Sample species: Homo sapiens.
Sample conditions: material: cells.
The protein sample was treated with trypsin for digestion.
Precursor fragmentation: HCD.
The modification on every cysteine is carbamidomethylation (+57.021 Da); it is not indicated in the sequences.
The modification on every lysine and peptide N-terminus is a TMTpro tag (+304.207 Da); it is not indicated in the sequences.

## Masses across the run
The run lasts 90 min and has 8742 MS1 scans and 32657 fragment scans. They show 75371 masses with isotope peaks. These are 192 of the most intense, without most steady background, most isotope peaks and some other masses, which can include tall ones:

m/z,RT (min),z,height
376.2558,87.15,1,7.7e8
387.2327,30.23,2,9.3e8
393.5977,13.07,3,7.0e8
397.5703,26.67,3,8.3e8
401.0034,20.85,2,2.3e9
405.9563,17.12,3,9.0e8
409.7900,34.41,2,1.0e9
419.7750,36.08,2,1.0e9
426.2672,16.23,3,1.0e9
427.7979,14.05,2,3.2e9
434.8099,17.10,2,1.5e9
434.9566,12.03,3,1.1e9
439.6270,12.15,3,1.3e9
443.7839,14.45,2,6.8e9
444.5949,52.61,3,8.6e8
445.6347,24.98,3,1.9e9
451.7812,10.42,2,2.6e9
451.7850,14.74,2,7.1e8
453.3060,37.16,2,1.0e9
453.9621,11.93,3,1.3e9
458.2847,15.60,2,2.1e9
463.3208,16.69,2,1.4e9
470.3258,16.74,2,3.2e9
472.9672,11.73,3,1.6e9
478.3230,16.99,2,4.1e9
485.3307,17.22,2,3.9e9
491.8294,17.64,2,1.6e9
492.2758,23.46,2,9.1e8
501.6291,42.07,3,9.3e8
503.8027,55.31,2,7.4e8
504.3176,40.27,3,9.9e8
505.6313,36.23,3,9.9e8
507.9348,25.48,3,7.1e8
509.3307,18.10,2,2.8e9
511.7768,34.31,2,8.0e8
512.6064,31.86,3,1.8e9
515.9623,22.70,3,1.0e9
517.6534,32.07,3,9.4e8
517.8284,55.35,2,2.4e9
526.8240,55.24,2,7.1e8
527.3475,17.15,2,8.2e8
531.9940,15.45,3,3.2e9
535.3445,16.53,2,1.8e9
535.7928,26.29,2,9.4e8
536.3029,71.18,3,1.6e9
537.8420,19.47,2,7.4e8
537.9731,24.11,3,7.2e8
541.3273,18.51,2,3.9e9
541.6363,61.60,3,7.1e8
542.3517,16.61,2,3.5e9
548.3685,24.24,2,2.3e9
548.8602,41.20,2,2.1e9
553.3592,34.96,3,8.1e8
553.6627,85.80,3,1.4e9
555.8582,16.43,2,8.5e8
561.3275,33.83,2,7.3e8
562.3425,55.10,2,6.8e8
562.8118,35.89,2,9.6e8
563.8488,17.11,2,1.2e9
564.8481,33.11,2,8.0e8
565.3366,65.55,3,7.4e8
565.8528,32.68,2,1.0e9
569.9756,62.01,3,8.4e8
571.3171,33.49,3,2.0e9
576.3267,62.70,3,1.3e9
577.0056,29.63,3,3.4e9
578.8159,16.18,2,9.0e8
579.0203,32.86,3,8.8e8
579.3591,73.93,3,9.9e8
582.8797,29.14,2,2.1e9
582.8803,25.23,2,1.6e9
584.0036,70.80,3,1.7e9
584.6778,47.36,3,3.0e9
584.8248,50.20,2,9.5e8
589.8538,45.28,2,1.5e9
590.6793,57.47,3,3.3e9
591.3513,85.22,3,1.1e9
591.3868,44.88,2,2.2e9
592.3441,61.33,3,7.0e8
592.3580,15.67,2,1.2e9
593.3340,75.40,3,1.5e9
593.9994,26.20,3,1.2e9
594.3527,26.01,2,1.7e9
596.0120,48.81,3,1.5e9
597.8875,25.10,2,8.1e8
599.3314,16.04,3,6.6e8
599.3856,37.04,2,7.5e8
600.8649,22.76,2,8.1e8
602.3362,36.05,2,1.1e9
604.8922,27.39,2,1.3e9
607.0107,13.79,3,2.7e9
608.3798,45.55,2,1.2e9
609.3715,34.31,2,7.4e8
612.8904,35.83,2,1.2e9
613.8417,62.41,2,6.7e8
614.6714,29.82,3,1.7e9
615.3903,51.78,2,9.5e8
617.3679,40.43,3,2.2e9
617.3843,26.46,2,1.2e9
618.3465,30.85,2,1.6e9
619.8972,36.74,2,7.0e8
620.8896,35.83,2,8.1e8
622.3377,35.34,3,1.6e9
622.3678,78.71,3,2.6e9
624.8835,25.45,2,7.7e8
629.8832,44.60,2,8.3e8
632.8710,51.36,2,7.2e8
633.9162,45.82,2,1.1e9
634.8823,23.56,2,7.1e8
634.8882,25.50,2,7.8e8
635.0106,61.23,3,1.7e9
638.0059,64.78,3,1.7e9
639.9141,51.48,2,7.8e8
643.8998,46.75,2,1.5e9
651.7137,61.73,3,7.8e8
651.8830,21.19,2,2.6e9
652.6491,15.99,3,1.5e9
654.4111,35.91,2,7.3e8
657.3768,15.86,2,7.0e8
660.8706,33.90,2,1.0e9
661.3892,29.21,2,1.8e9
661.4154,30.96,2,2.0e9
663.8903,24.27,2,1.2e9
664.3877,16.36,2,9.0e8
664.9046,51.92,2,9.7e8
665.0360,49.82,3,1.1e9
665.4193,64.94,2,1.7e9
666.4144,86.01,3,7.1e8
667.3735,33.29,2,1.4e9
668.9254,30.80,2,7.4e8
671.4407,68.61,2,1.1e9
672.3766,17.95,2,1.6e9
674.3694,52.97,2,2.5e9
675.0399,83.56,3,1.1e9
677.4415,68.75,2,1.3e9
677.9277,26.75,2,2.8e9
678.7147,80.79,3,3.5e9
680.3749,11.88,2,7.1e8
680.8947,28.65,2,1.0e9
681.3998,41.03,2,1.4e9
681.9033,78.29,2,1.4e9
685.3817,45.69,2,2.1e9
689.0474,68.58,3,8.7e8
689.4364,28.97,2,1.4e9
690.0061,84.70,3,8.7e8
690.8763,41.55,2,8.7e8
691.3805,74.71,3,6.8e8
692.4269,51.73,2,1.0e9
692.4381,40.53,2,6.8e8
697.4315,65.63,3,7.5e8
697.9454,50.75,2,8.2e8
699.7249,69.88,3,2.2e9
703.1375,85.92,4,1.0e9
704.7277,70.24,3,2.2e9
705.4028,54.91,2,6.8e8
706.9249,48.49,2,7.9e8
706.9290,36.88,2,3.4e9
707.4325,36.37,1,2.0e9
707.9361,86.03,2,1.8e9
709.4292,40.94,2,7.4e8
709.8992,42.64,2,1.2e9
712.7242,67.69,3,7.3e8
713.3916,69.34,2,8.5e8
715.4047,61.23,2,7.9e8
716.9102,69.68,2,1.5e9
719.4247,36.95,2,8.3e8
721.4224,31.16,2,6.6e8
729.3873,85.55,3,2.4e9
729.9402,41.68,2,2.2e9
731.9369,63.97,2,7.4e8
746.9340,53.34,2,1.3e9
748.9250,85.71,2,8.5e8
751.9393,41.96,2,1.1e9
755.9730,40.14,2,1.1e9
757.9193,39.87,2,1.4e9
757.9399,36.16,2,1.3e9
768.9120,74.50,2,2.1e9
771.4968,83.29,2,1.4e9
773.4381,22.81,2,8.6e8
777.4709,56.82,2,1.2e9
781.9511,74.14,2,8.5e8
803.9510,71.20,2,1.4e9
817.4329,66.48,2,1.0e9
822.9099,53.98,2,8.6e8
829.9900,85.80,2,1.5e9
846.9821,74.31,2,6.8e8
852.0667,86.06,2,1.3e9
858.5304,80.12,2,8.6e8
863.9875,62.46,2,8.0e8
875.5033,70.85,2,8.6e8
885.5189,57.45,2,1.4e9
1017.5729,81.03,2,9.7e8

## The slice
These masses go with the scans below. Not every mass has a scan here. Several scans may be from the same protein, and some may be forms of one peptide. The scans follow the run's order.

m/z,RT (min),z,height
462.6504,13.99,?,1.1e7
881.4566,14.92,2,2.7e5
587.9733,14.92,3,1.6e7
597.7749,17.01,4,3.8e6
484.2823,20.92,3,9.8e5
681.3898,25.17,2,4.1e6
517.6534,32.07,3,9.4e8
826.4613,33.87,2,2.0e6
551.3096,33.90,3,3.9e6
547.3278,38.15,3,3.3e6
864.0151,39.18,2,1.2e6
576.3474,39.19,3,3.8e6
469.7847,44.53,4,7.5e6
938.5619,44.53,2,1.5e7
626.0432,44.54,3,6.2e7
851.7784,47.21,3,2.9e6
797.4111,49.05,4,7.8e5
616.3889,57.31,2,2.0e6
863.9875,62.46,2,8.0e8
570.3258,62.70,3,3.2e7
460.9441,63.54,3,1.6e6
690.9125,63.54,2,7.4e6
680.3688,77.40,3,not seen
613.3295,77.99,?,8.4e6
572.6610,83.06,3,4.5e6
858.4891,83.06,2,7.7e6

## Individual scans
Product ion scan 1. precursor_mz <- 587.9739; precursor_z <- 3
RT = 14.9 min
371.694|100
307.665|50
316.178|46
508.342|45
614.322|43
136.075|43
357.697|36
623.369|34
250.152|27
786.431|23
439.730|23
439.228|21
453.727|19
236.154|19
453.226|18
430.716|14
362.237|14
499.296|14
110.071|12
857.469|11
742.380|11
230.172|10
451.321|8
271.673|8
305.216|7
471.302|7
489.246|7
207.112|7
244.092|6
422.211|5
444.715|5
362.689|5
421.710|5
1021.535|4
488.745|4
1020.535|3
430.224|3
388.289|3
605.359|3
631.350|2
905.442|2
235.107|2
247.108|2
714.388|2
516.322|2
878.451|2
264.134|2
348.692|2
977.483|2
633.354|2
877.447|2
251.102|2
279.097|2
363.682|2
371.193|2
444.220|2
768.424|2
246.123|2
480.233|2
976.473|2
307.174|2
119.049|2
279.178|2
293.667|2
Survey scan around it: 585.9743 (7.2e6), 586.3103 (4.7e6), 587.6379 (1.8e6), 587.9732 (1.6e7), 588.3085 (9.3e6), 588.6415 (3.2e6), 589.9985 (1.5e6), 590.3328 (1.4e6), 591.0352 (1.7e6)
Leading candidate: GHDQYAYDGK
Estimated confidence: 0.99
Source protein: HLA class I histocompatibility antigen, B alpha chain (HLA-B, P01889)
Explained peaks: 110.071 is Imm-H, 136.075 is Imm-Y, 207.112 is int YA-CO, 235.107 is int YA, 244.092 is int DQ, 250.152 is b2²⁺, 251.102 is int YD-CO, 279.097 is int YD, 305.216 is cleaved tag, 307.665 is b3²⁺, 362.237 is b1, 362.689 is b4-H2O²⁺, 371.694 is b4²⁺, 444.220 is b5-H2O²⁺, 444.715 is b5-NH3²⁺, 451.321 is y1, 453.226 is b5²⁺, 453.727 is b5²⁺+i, 471.302 is a2, 480.233 is b6-NH3²⁺, 488.745 is b6²⁺, 499.296 is b2, 508.342 is y2, 605.359 is y3-H2O, 614.322 is b3, 623.369 is y3, 714.388 is a4, 742.380 is b4, 768.424 is y4-H2O, 786.431 is y4, 857.469 is y5, 877.447 is a5, 878.451 is a5+i, 905.442 is b5, 976.473 is b6, 977.483 is b6+i, 1020.535 is y6, 1021.535 is y6+i

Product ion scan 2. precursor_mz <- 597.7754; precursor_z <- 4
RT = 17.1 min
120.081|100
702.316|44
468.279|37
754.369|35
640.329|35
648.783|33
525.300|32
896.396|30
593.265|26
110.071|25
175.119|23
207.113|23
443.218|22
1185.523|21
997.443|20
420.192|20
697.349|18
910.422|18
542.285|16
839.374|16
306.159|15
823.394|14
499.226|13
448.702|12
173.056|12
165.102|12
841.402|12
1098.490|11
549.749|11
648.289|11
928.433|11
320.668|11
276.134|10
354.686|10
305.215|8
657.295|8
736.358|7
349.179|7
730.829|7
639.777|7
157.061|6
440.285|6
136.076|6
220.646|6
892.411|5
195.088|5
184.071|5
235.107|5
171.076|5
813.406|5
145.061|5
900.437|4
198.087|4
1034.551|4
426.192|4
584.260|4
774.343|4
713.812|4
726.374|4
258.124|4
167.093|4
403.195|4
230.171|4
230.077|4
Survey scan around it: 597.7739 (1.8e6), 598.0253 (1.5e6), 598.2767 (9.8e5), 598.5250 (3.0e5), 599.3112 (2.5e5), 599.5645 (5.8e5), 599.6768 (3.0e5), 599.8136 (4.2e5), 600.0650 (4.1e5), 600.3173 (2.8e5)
Leading candidate: YGDGGSSFQSTTGHCVHMR
Estimated confidence: 0.99
Source protein: Heterogeneous nuclear ribonucleoprotein H2 (HNRNPH2, P55795)
Explained peaks: 110.071 is Imm-H, 120.081 is Imm-F, 136.076 is Imm-Y, 145.061 is int GS, 167.093 is int GH-CO, 173.056 is int GD, 175.119 is y1, 195.088 is int GH, 207.113 is int SF-CO, 230.077 is int GDG, 235.107 is int SF, 276.134 is int FQ, 305.215 is cleaved tag, 306.159 is y2, 420.192 is y6²⁺, 426.192 is y3-NH3, 440.285 is a1, 443.218 is y3, 448.702 is y7²⁺, 468.279 is b1, 499.226 is y8²⁺, 525.300 is b2, 542.285 is y4, 549.749 is y9²⁺, 584.260 is y10-H2O²⁺, 593.265 is y10²⁺, 640.329 is b3, 648.289 is y11-H2O²⁺, 648.783 is y11-NH3²⁺, 657.295 is y11²⁺, 697.349 is b4, 702.316 is y5, 726.374 is a5, 730.829 is y12²⁺, 736.358 is b5-H2O, 754.369 is b5, 774.343 is y13²⁺, 813.406 is a6, 823.394 is b6-H2O, 839.374 is y6, 841.402 is b6, 896.396 is y7, 900.437 is a7, 910.422 is b7-H2O, 928.433 is b7, 997.443 is y8, 1098.490 is y9, 1185.523 is y10

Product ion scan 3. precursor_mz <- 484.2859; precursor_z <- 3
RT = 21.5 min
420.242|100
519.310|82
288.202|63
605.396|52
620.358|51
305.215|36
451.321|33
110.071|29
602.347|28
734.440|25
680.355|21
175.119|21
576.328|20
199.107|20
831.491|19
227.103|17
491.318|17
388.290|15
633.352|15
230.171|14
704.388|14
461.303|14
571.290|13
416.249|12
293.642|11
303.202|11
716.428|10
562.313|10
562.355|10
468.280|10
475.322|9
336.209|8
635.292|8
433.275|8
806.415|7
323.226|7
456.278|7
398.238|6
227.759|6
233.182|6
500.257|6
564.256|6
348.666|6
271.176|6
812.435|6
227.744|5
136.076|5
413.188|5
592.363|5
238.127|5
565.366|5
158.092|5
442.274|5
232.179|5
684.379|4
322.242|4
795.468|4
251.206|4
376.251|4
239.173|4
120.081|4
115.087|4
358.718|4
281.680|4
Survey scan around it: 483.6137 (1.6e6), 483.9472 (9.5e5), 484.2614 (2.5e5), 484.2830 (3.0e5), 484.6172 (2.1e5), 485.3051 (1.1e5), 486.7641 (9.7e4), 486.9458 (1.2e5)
Leading candidate: no confident match

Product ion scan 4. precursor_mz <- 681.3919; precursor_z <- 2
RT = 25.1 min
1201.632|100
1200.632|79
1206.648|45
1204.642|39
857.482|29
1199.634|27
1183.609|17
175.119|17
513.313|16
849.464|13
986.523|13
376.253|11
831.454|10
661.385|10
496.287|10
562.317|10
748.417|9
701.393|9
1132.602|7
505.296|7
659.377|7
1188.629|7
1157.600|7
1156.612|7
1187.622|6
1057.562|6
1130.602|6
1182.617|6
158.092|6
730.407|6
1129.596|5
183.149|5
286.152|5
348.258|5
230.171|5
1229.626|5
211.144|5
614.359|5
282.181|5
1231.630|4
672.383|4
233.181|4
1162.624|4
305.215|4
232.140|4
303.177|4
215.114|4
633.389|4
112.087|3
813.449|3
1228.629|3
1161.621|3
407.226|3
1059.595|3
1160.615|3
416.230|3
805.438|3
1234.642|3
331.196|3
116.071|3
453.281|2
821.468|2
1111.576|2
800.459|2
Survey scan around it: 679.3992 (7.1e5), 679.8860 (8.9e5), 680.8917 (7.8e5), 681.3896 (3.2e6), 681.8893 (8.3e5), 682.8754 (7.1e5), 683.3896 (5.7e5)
Leading candidate: AEGVSTPLAGR
Estimated confidence: 0.99
Source protein: Protein PML (PML, P29590)
Explained peaks: 112.087 is Imm-R-NH3, 158.092 is y1-NH3, 175.119 is y1, 215.114 is y2-NH3, 232.140 is y2, 282.181 is int PLA, 286.152 is y3-NH3, 303.177 is y3, 305.215 is cleaved tag, 348.258 is a1, 376.253 is b1, 496.287 is y5-NH3, 505.296 is b2, 513.313 is y5, 562.317 is b3, 614.359 is y6, 633.389 is a4, 661.385 is b4, 672.383 is p-H2O²⁺, 701.393 is y7, 730.407 is b5-H2O, 748.417 is b5, 800.459 is y8, 821.468 is a6, 831.454 is b6-H2O, 849.464 is b6, 857.482 is y9, 986.523 is y10, 1059.595 is b8

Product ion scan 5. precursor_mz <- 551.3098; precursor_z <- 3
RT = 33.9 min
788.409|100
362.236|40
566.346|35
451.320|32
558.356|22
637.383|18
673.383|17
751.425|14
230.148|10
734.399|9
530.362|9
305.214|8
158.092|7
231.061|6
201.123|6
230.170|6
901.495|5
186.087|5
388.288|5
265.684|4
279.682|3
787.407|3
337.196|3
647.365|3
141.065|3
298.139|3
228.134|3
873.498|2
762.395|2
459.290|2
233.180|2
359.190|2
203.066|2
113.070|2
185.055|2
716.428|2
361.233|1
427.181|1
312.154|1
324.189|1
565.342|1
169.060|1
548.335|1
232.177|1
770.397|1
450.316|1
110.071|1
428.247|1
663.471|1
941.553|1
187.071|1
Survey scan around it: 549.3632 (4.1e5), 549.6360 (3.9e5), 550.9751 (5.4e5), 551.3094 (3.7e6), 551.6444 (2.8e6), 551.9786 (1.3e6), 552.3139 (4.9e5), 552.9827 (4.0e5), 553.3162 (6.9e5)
Leading candidate: GPVDDINADK
Estimated confidence: 0.99
Source protein: Isoform 2 of IST1 homolog (IST1, P53990-2)
Explained peaks: 158.092 is int NA-CO, 186.087 is int NA, 187.071 is int AD, 203.066 is int DD-CO, 228.134 is int IN, 231.061 is int DD, 305.214 is cleaved tag, 312.154 is int PVD, 362.236 is b1, 427.181 is int PVDD, 451.320 is y1, 459.290 is b2, 530.362 is a3, 548.335 is y2-H2O, 558.356 is b3, 566.346 is y2, 637.383 is y3, 673.383 is b4, 734.399 is y4-NH3, 751.425 is y4, 770.397 is b5-H2O, 788.409 is b5, 873.498 is a6, 901.495 is b6

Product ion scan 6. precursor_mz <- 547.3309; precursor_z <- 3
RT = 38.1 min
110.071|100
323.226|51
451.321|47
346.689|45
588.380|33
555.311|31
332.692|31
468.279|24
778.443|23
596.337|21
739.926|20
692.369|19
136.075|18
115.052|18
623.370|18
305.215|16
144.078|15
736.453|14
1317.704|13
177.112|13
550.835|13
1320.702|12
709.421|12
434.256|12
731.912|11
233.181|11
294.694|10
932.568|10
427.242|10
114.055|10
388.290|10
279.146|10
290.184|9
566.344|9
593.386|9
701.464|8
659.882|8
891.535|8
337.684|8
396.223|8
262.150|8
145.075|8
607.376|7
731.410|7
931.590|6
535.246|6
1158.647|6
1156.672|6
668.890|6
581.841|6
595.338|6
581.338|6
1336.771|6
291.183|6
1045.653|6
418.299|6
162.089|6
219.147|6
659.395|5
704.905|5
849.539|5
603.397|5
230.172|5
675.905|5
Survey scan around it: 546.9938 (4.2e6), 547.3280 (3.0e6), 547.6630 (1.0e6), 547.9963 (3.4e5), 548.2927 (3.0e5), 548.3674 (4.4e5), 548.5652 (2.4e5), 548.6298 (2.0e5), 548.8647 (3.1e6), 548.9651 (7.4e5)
Leading candidate: YSHVILGDK
Estimated confidence: 0.90
Source protein: MAX gene-associated protein (MGA, Q8IWI9)
Explained peaks: 110.071 is Imm-H, 136.075 is Imm-Y, 305.215 is cleaved tag, 337.684 is b3-H2O²⁺, 346.689 is b3²⁺, 396.223 is b4²⁺, 451.321 is y1, 468.279 is b1, 555.311 is b2, 566.344 is y2, 595.338 is b8²⁺, 623.370 is y3, 692.369 is b3, 736.453 is y4, 849.539 is y5, 931.590 is y6-NH3

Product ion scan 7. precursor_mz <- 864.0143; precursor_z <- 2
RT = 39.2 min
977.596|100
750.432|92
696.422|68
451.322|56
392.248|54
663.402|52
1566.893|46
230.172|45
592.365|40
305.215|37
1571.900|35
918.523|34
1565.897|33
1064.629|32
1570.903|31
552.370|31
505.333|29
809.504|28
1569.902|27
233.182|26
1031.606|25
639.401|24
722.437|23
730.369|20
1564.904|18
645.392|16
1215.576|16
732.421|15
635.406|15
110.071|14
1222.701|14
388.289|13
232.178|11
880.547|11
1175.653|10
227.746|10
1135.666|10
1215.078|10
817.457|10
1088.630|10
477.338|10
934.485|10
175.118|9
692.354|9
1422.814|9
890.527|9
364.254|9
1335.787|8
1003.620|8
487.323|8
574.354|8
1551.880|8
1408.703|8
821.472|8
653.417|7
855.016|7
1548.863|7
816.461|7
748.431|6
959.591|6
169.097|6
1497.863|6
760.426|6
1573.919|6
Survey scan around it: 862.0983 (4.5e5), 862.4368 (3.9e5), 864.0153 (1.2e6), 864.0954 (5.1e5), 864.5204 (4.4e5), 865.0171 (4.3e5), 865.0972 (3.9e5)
Leading candidate: SLSASPALGSTK
Estimated confidence: 0.99
Source protein: NAD kinase (NADK, O95544)
Explained peaks: 169.097 is int PA, 305.215 is cleaved tag, 364.254 is a1, 392.248 is b1, 451.322 is y1, 477.338 is a2, 487.323 is b2-H2O, 505.333 is b2, 552.370 is y2, 574.354 is b3-H2O, 592.365 is b3, 635.406 is a4, 639.401 is y3, 645.392 is b4-H2O, 663.402 is b4, 696.422 is y4, 722.437 is a5, 732.421 is b5-H2O, 750.432 is b5, 809.504 is y5, 855.016 is p-H2O²⁺, 880.547 is y6, 890.527 is a7, 918.523 is b7, 959.591 is y7-H2O, 977.596 is y7, 1031.606 is b8, 1064.629 is y8, 1088.630 is b9, 1135.666 is y9, 1175.653 is b10, 1222.701 is y10, 1335.787 is y11

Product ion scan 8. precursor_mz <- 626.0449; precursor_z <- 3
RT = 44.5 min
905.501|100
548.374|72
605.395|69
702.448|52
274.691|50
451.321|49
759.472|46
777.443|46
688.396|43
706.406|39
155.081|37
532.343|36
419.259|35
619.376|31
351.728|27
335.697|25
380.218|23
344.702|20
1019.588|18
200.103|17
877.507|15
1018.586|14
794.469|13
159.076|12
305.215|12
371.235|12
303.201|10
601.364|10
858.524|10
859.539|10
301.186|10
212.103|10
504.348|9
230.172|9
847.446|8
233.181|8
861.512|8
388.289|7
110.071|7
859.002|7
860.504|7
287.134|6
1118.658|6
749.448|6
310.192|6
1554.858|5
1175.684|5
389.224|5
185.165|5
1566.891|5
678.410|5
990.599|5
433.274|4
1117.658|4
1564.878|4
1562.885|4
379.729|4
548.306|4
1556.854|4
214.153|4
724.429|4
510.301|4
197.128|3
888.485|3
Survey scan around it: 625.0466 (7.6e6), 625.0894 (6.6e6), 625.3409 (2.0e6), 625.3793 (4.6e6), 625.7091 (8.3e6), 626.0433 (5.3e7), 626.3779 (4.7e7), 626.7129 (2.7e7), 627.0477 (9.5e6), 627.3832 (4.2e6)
Leading candidate: NISSAQIVGPGPK
Estimated confidence: 0.99
Source protein: Isoform 2 of IST1 homolog (IST1, P53990-2) (or a close relative)
Explained peaks: 155.081 is int GP, 159.076 is int SA, 200.103 is int AQ, 212.103 is int GPG, 274.691 is y2²⁺, 287.134 is int SAQ, 303.201 is y3²⁺, 305.215 is cleaved tag, 351.728 is y4²⁺, 419.259 is b1, 451.321 is y1, 504.348 is a2, 532.343 is b2, 548.374 is y2, 601.364 is b3-H2O, 605.395 is y3, 619.376 is b3, 678.410 is a4, 688.396 is b4-H2O, 702.448 is y4, 706.406 is b4, 749.448 is a5, 759.472 is y5, 777.443 is b5, 877.507 is a6, 888.485 is b6-NH3, 905.501 is b6, 990.599 is a7, 1018.586 is b7, 1019.588 is b7+i, 1117.658 is b8

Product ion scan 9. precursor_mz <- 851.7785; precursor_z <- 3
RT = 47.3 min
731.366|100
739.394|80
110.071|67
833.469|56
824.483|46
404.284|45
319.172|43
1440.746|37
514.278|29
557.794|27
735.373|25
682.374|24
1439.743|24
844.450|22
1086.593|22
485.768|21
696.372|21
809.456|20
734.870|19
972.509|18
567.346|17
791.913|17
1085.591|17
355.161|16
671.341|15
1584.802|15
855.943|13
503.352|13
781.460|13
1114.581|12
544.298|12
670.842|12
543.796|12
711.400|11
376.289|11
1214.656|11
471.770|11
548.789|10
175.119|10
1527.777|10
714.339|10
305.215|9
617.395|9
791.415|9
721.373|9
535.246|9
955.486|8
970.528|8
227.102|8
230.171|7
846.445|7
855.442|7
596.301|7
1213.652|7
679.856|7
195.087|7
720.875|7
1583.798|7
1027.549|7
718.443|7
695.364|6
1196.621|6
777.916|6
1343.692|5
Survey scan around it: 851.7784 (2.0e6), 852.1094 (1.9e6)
Leading candidate: VVNTDHGSPEQLQIPVTDSGR
Estimated confidence: 0.99
Source protein: Splicing regulator SDE2 (SDE2, Q6IQ49)
Explained peaks: 110.071 is Imm-H, 175.119 is y1, 195.087 is int HG, 227.102 is int PE, 305.215 is cleaved tag, 319.172 is y3, 355.161 is int PEQ, 376.289 is a1, 404.284 is b1, 485.768 is b6²⁺, 503.352 is b2, 514.278 is b7²⁺, 535.246 is y5, 548.789 is b8-H2O²⁺, 557.794 is b8²⁺, 596.301 is int PEQLQ, 617.395 is b3, 670.842 is b10²⁺, 671.341 is b10²⁺+i, 714.339 is y7-NH3, 718.443 is b4, 731.366 is y7, 734.870 is b11²⁺, 735.373 is b11²⁺+i, 791.415 is b12²⁺, 791.913 is b12²⁺+i, 833.469 is b5, 844.450 is y8, 846.445 is b13-H2O²⁺, 855.442 is b13²⁺, 855.943 is b13²⁺+i, 955.486 is y9-NH3, 970.528 is b6, 972.509 is y9, 1027.549 is b7, 1085.591 is y10, 1086.593 is y10+i, 1114.581 is b8, 1196.621 is y11-NH3, 1213.652 is y11, 1439.743 is y13, 1440.746 is y13+i, 1583.798 is y15

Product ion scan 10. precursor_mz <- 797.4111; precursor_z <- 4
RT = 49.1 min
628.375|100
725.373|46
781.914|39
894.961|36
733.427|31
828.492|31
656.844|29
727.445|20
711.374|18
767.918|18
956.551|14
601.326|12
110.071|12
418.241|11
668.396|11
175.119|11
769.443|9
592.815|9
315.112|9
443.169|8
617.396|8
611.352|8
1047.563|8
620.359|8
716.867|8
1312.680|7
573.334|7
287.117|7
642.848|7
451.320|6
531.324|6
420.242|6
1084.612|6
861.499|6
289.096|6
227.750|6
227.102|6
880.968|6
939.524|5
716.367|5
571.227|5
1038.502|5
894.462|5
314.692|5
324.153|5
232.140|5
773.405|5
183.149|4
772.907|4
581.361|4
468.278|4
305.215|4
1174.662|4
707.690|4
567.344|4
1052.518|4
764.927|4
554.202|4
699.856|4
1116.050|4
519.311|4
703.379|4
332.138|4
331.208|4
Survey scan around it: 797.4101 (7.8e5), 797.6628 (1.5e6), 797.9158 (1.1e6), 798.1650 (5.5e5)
Leading candidate: DVTLQGEHQHLPEPGCQQTVPLSVGR
Estimated confidence: 0.99
Source protein: Methenyltetrahydrofolate synthase domain-containing protein (MTHFSD, Q2M296)
Explained peaks: 110.071 is Imm-H, 175.119 is y1, 227.102 is int PE, 232.140 is y2, 289.096 is int CQ, 305.215 is cleaved tag, 314.692 is y6²⁺, 315.112 is int PGC, 324.153 is int PEP, 331.208 is y3, 418.241 is y4, 420.242 is b1, 443.169 is int PGCQ, 519.311 is b2, 531.324 is y5, 571.227 is int PGCQQ, 592.815 is b8²⁺, 611.352 is y6-NH3, 620.359 is b3, 628.375 is y6, 656.844 is b9²⁺, 699.856 is y13²⁺, 716.367 is b10-H2O²⁺, 716.867 is b10-H2O²⁺+i, 725.373 is b10²⁺, 727.445 is y7, 772.907 is b11-H2O²⁺, 773.405 is b11-NH3²⁺, 781.914 is b11²⁺, 828.492 is y8, 861.499 is b5, 894.961 is b13²⁺, 939.524 is y9-NH3, 956.551 is y9, 1047.563 is b7, 1084.612 is y10, 1116.050 is b17²⁺, 1312.680 is b9

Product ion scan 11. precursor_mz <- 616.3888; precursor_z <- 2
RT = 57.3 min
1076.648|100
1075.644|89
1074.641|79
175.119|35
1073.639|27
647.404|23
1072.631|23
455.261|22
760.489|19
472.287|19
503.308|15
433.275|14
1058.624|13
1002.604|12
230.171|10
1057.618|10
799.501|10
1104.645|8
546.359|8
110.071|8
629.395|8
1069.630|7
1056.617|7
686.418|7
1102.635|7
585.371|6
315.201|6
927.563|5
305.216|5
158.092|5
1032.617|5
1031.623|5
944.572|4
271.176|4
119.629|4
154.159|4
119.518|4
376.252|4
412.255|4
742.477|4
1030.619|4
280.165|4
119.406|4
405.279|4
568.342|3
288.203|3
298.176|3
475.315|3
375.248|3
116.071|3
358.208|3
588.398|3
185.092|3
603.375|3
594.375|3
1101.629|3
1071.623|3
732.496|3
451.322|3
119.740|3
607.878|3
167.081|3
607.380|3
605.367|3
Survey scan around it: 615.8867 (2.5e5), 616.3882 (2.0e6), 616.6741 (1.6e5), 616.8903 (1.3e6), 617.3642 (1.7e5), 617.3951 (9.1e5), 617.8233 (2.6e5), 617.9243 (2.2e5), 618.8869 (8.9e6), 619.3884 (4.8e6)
Leading candidate: QLTLPSLR
Estimated confidence: 0.99
Source protein: T-box transcription factor TBX2 (TBX2, Q13207)
Explained peaks: 158.092 is y1-NH3, 175.119 is y1, 271.176 is y2-NH3, 280.165 is int LPS-H2O, 288.203 is y2, 298.176 is int LPS, 305.216 is cleaved tag, 358.208 is y3-NH3, 405.279 is a1, 433.275 is b1, 455.261 is y4-NH3, 472.287 is y4, 546.359 is b2, 568.342 is y5-NH3, 585.371 is y5, 607.380 is p-H2O²⁺, 607.878 is p-NH3²⁺, 629.395 is b3-H2O, 647.404 is b3, 686.418 is y6, 732.496 is a4, 742.477 is b4-H2O, 760.489 is b4, 799.501 is y7, 944.572 is b6

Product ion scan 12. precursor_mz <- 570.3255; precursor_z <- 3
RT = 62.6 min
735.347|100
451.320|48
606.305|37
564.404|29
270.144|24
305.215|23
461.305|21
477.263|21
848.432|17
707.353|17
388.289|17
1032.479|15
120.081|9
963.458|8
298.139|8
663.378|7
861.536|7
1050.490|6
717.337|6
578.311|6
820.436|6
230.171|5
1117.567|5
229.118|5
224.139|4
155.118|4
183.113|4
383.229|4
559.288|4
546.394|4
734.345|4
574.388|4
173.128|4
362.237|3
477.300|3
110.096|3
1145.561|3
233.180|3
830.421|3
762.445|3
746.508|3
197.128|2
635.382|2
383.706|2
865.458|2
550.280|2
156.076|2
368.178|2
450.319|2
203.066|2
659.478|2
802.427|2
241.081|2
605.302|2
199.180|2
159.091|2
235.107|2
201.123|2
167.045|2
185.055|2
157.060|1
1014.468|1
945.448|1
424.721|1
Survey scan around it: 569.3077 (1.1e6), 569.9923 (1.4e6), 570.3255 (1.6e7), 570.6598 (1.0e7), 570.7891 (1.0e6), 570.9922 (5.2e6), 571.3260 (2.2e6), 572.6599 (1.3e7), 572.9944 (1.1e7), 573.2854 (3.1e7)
Leading candidate: unassigned

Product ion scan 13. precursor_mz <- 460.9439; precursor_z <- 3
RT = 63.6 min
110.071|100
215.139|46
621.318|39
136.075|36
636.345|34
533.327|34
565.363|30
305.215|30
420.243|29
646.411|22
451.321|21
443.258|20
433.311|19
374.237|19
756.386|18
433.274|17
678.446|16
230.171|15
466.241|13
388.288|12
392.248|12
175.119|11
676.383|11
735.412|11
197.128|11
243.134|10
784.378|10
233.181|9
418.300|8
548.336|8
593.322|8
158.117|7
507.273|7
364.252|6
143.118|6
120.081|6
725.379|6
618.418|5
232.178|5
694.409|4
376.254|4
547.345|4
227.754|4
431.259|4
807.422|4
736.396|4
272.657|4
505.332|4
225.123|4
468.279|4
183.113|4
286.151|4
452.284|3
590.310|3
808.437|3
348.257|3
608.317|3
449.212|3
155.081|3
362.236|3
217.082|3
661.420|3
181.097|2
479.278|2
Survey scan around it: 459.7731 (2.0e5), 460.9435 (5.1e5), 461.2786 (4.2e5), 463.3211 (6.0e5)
Leading candidate: DLLVGIYQR
Estimated confidence: 0.99
Source protein: IQ motif and SEC7 domain-containing protein 2 (IQSEC2, Q5JU85)
Explained peaks: 136.075 is Imm-Y, 175.119 is y1, 286.151 is y2-NH3, 305.215 is cleaved tag, 392.248 is a1, 420.243 is b1, 449.212 is y3-NH3, 466.241 is y3, 505.332 is a2, 533.327 is b2, 618.418 is a3, 636.345 is y5, 646.411 is b3, 735.412 is y6

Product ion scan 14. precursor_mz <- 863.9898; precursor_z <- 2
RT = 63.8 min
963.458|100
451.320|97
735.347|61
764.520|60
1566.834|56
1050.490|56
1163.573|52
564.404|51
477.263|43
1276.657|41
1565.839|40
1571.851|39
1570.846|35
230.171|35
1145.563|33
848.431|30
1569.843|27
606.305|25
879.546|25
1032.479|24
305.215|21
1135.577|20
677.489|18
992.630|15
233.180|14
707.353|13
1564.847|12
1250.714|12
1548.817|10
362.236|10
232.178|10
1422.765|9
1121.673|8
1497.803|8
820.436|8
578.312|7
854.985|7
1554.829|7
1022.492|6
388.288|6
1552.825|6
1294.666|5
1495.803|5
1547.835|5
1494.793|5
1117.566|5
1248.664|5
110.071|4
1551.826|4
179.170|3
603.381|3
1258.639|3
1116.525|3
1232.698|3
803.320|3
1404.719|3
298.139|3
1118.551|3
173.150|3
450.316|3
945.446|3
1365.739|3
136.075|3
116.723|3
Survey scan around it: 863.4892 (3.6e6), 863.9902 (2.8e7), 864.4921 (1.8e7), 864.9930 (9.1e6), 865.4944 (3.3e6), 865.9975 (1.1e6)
Leading candidate: GDEELDSLIK
Estimated confidence: 0.99
Source protein: Histone H2A.Z (H2AZ1, P0C0S5) (or a close relative)
Explained peaks: 305.215 is cleaved tag, 362.236 is b1, 451.320 is y1, 477.263 is b2, 564.404 is y2, 578.312 is a3, 606.305 is b3, 677.489 is y3, 707.353 is a4, 735.347 is b4, 764.520 is y4, 820.436 is a5, 848.431 is b5, 854.985 is p-H2O²⁺, 879.546 is y5, 945.446 is b6-H2O, 963.458 is b6, 992.630 is y6, 1022.492 is a7, 1032.479 is b7-H2O, 1050.490 is b7, 1121.673 is y7, 1135.577 is a8, 1145.563 is b8-H2O, 1163.573 is b8, 1232.698 is y8-H2O, 1248.664 is a9, 1250.714 is y8, 1258.639 is b9-H2O, 1276.657 is b9, 1365.739 is y9

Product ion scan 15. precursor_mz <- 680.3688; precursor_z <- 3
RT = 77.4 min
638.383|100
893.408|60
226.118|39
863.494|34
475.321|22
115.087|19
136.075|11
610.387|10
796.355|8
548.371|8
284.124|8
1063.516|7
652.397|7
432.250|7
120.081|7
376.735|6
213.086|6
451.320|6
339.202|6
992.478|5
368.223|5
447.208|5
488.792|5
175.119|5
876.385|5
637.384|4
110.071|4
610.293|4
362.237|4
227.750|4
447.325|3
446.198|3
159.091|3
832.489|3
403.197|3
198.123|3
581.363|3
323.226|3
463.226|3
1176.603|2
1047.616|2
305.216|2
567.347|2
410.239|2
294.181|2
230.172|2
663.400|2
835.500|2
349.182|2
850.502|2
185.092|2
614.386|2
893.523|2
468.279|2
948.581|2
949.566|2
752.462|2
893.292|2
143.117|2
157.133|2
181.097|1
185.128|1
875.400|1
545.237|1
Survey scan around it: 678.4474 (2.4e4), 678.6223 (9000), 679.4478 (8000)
Leading candidate: GLYPQLAVPDAFNSSR
Estimated confidence: 0.99
Source protein: Probable ATP-dependent RNA helicase DHX34 (DHX34, Q14147)
Explained peaks: 120.081 is Imm-F, 136.075 is Imm-Y, 157.133 is int LA-CO, 175.119 is y1, 185.092 is int PD-CO, 185.128 is int LA, 198.123 is int PQ-CO, 213.086 is int PD, 226.118 is int PQ, 284.124 is int PDA, 305.216 is cleaved tag, 339.202 is int PQL, 349.182 is y3, 362.237 is b1, 410.239 is int PQLA, 446.198 is y4-NH3, 447.208 is y8²⁺, 447.325 is a2, 463.226 is y4, 475.321 is b2, 545.237 is int PDAFN, 610.293 is y5, 610.387 is a3, 638.383 is b3, 796.355 is y7, 835.500 is a5, 863.494 is b5, 875.400 is y8-H2O, 876.385 is y8-NH3, 893.408 is y8, 992.478 is y9, 1047.616 is b7, 1063.516 is y10, 1176.603 is y11

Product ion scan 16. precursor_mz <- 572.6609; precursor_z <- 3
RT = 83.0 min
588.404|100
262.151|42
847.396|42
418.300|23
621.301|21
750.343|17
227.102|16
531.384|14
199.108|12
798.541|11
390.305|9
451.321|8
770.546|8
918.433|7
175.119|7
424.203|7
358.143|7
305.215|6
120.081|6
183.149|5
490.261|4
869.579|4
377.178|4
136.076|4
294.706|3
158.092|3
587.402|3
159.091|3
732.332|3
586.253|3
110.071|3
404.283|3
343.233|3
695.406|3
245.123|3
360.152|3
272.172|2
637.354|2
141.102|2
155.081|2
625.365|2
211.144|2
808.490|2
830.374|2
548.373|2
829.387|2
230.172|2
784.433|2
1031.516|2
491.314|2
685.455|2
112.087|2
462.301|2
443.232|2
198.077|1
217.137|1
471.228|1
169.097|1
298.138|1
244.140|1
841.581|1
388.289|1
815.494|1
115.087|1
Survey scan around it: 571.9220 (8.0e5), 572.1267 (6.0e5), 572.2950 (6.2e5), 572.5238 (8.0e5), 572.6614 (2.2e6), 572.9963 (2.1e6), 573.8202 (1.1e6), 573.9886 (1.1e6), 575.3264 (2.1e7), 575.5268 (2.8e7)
Leading candidate: ILGPLAPEMIDSR
Estimated confidence: 0.99
Source protein: CDK5 regulatory subunit-associated protein 2 (CDK5RAP2, Q96SN8)
Explained peaks: 112.087 is Imm-R-NH3, 141.102 is int AP-CO, 155.081 is int GP, 158.092 is y1-NH3, 169.097 is int AP, 175.119 is y1, 183.149 is int PL-CO, 199.108 is int PE-CO, 211.144 is int PL, 227.102 is int PE, 244.140 is y2-H2O, 245.123 is y2-NH3, 262.151 is y2, 298.138 is int APE, 305.215 is cleaved tag, 358.143 is int PEM, 360.152 is y3-NH3, 377.178 is y3, 390.305 is a1, 418.300 is b1, 424.203 is y7²⁺, 471.228 is int PEMI, 490.261 is y4, 531.384 is b2, 586.253 is int PEMID, 588.404 is b3, 621.301 is y5, 685.455 is b4, 732.332 is y6-H2O, 750.343 is y6, 770.546 is a5, 798.541 is b5, 829.387 is y7-H2O, 830.374 is y7-NH3, 841.581 is a6, 847.396 is y7, 869.579 is b6, 918.433 is y8, 1031.516 is y9

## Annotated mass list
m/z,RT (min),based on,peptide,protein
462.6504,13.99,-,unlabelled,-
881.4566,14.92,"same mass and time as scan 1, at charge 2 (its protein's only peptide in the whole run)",GHDQYAYDGK,HLA-B (rests on one peptide)
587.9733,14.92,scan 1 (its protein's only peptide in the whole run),GHDQYAYDGK,HLA-B (rests on one peptide)
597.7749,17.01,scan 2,YGDGGSSFQSTTGHCVHMR,HNRNPH2
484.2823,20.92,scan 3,unlabelled,-
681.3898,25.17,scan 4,AEGVSTPLAGR,PML
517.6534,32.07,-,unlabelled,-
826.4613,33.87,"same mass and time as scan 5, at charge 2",GPVDDINADK,IST1
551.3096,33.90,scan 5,GPVDDINADK,IST1
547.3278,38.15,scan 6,YSHVILGDK,MGA
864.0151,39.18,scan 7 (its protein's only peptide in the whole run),SLSASPALGSTK,NADK (rests on one peptide)
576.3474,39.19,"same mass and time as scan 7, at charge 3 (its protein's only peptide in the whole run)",SLSASPALGSTK,NADK (rests on one peptide)
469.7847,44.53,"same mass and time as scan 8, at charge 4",NISSAQIVGPGPK,IST1 (or a close relative)
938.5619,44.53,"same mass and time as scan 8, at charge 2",NISSAQIVGPGPK,IST1 (or a close relative)
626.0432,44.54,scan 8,NISSAQIVGPGPK,IST1 (or a close relative)
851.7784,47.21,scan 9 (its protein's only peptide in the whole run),VVNTDHGSPEQLQIPVTDSGR,SDE2 (rests on one peptide)
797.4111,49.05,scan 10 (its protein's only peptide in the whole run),DVTLQGEHQHLPEPGCQQTVPLSVGR,MTHFSD (rests on one peptide)
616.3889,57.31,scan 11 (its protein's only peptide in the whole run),QLTLPSLR,TBX2 (rests on one peptide)
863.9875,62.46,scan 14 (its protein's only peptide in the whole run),GDEELDSLIK,H2AZ1 (or a close relative) (rests on one peptide)
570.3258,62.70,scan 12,unlabelled,-
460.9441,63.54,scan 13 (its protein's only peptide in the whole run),DLLVGIYQR,IQSEC2 (rests on one peptide)
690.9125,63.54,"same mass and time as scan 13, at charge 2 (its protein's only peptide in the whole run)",DLLVGIYQR,IQSEC2 (rests on one peptide)
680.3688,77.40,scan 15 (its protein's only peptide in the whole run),GLYPQLAVPDAFNSSR,DHX34 (rests on one peptide)
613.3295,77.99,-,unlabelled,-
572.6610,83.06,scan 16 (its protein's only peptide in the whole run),ILGPLAPEMIDSR,CDK5RAP2 (rests on one peptide)
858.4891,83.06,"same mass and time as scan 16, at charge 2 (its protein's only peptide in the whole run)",ILGPLAPEMIDSR,CDK5RAP2 (rests on one peptide)

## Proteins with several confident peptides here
- Scans 5 and 8: 2 peptides of Isoform 2 of IST1 homolog (IST1, P53990-2). These scans cover residues 252-274 of its 335 residues. 1 of the peptides could also come from a close relative.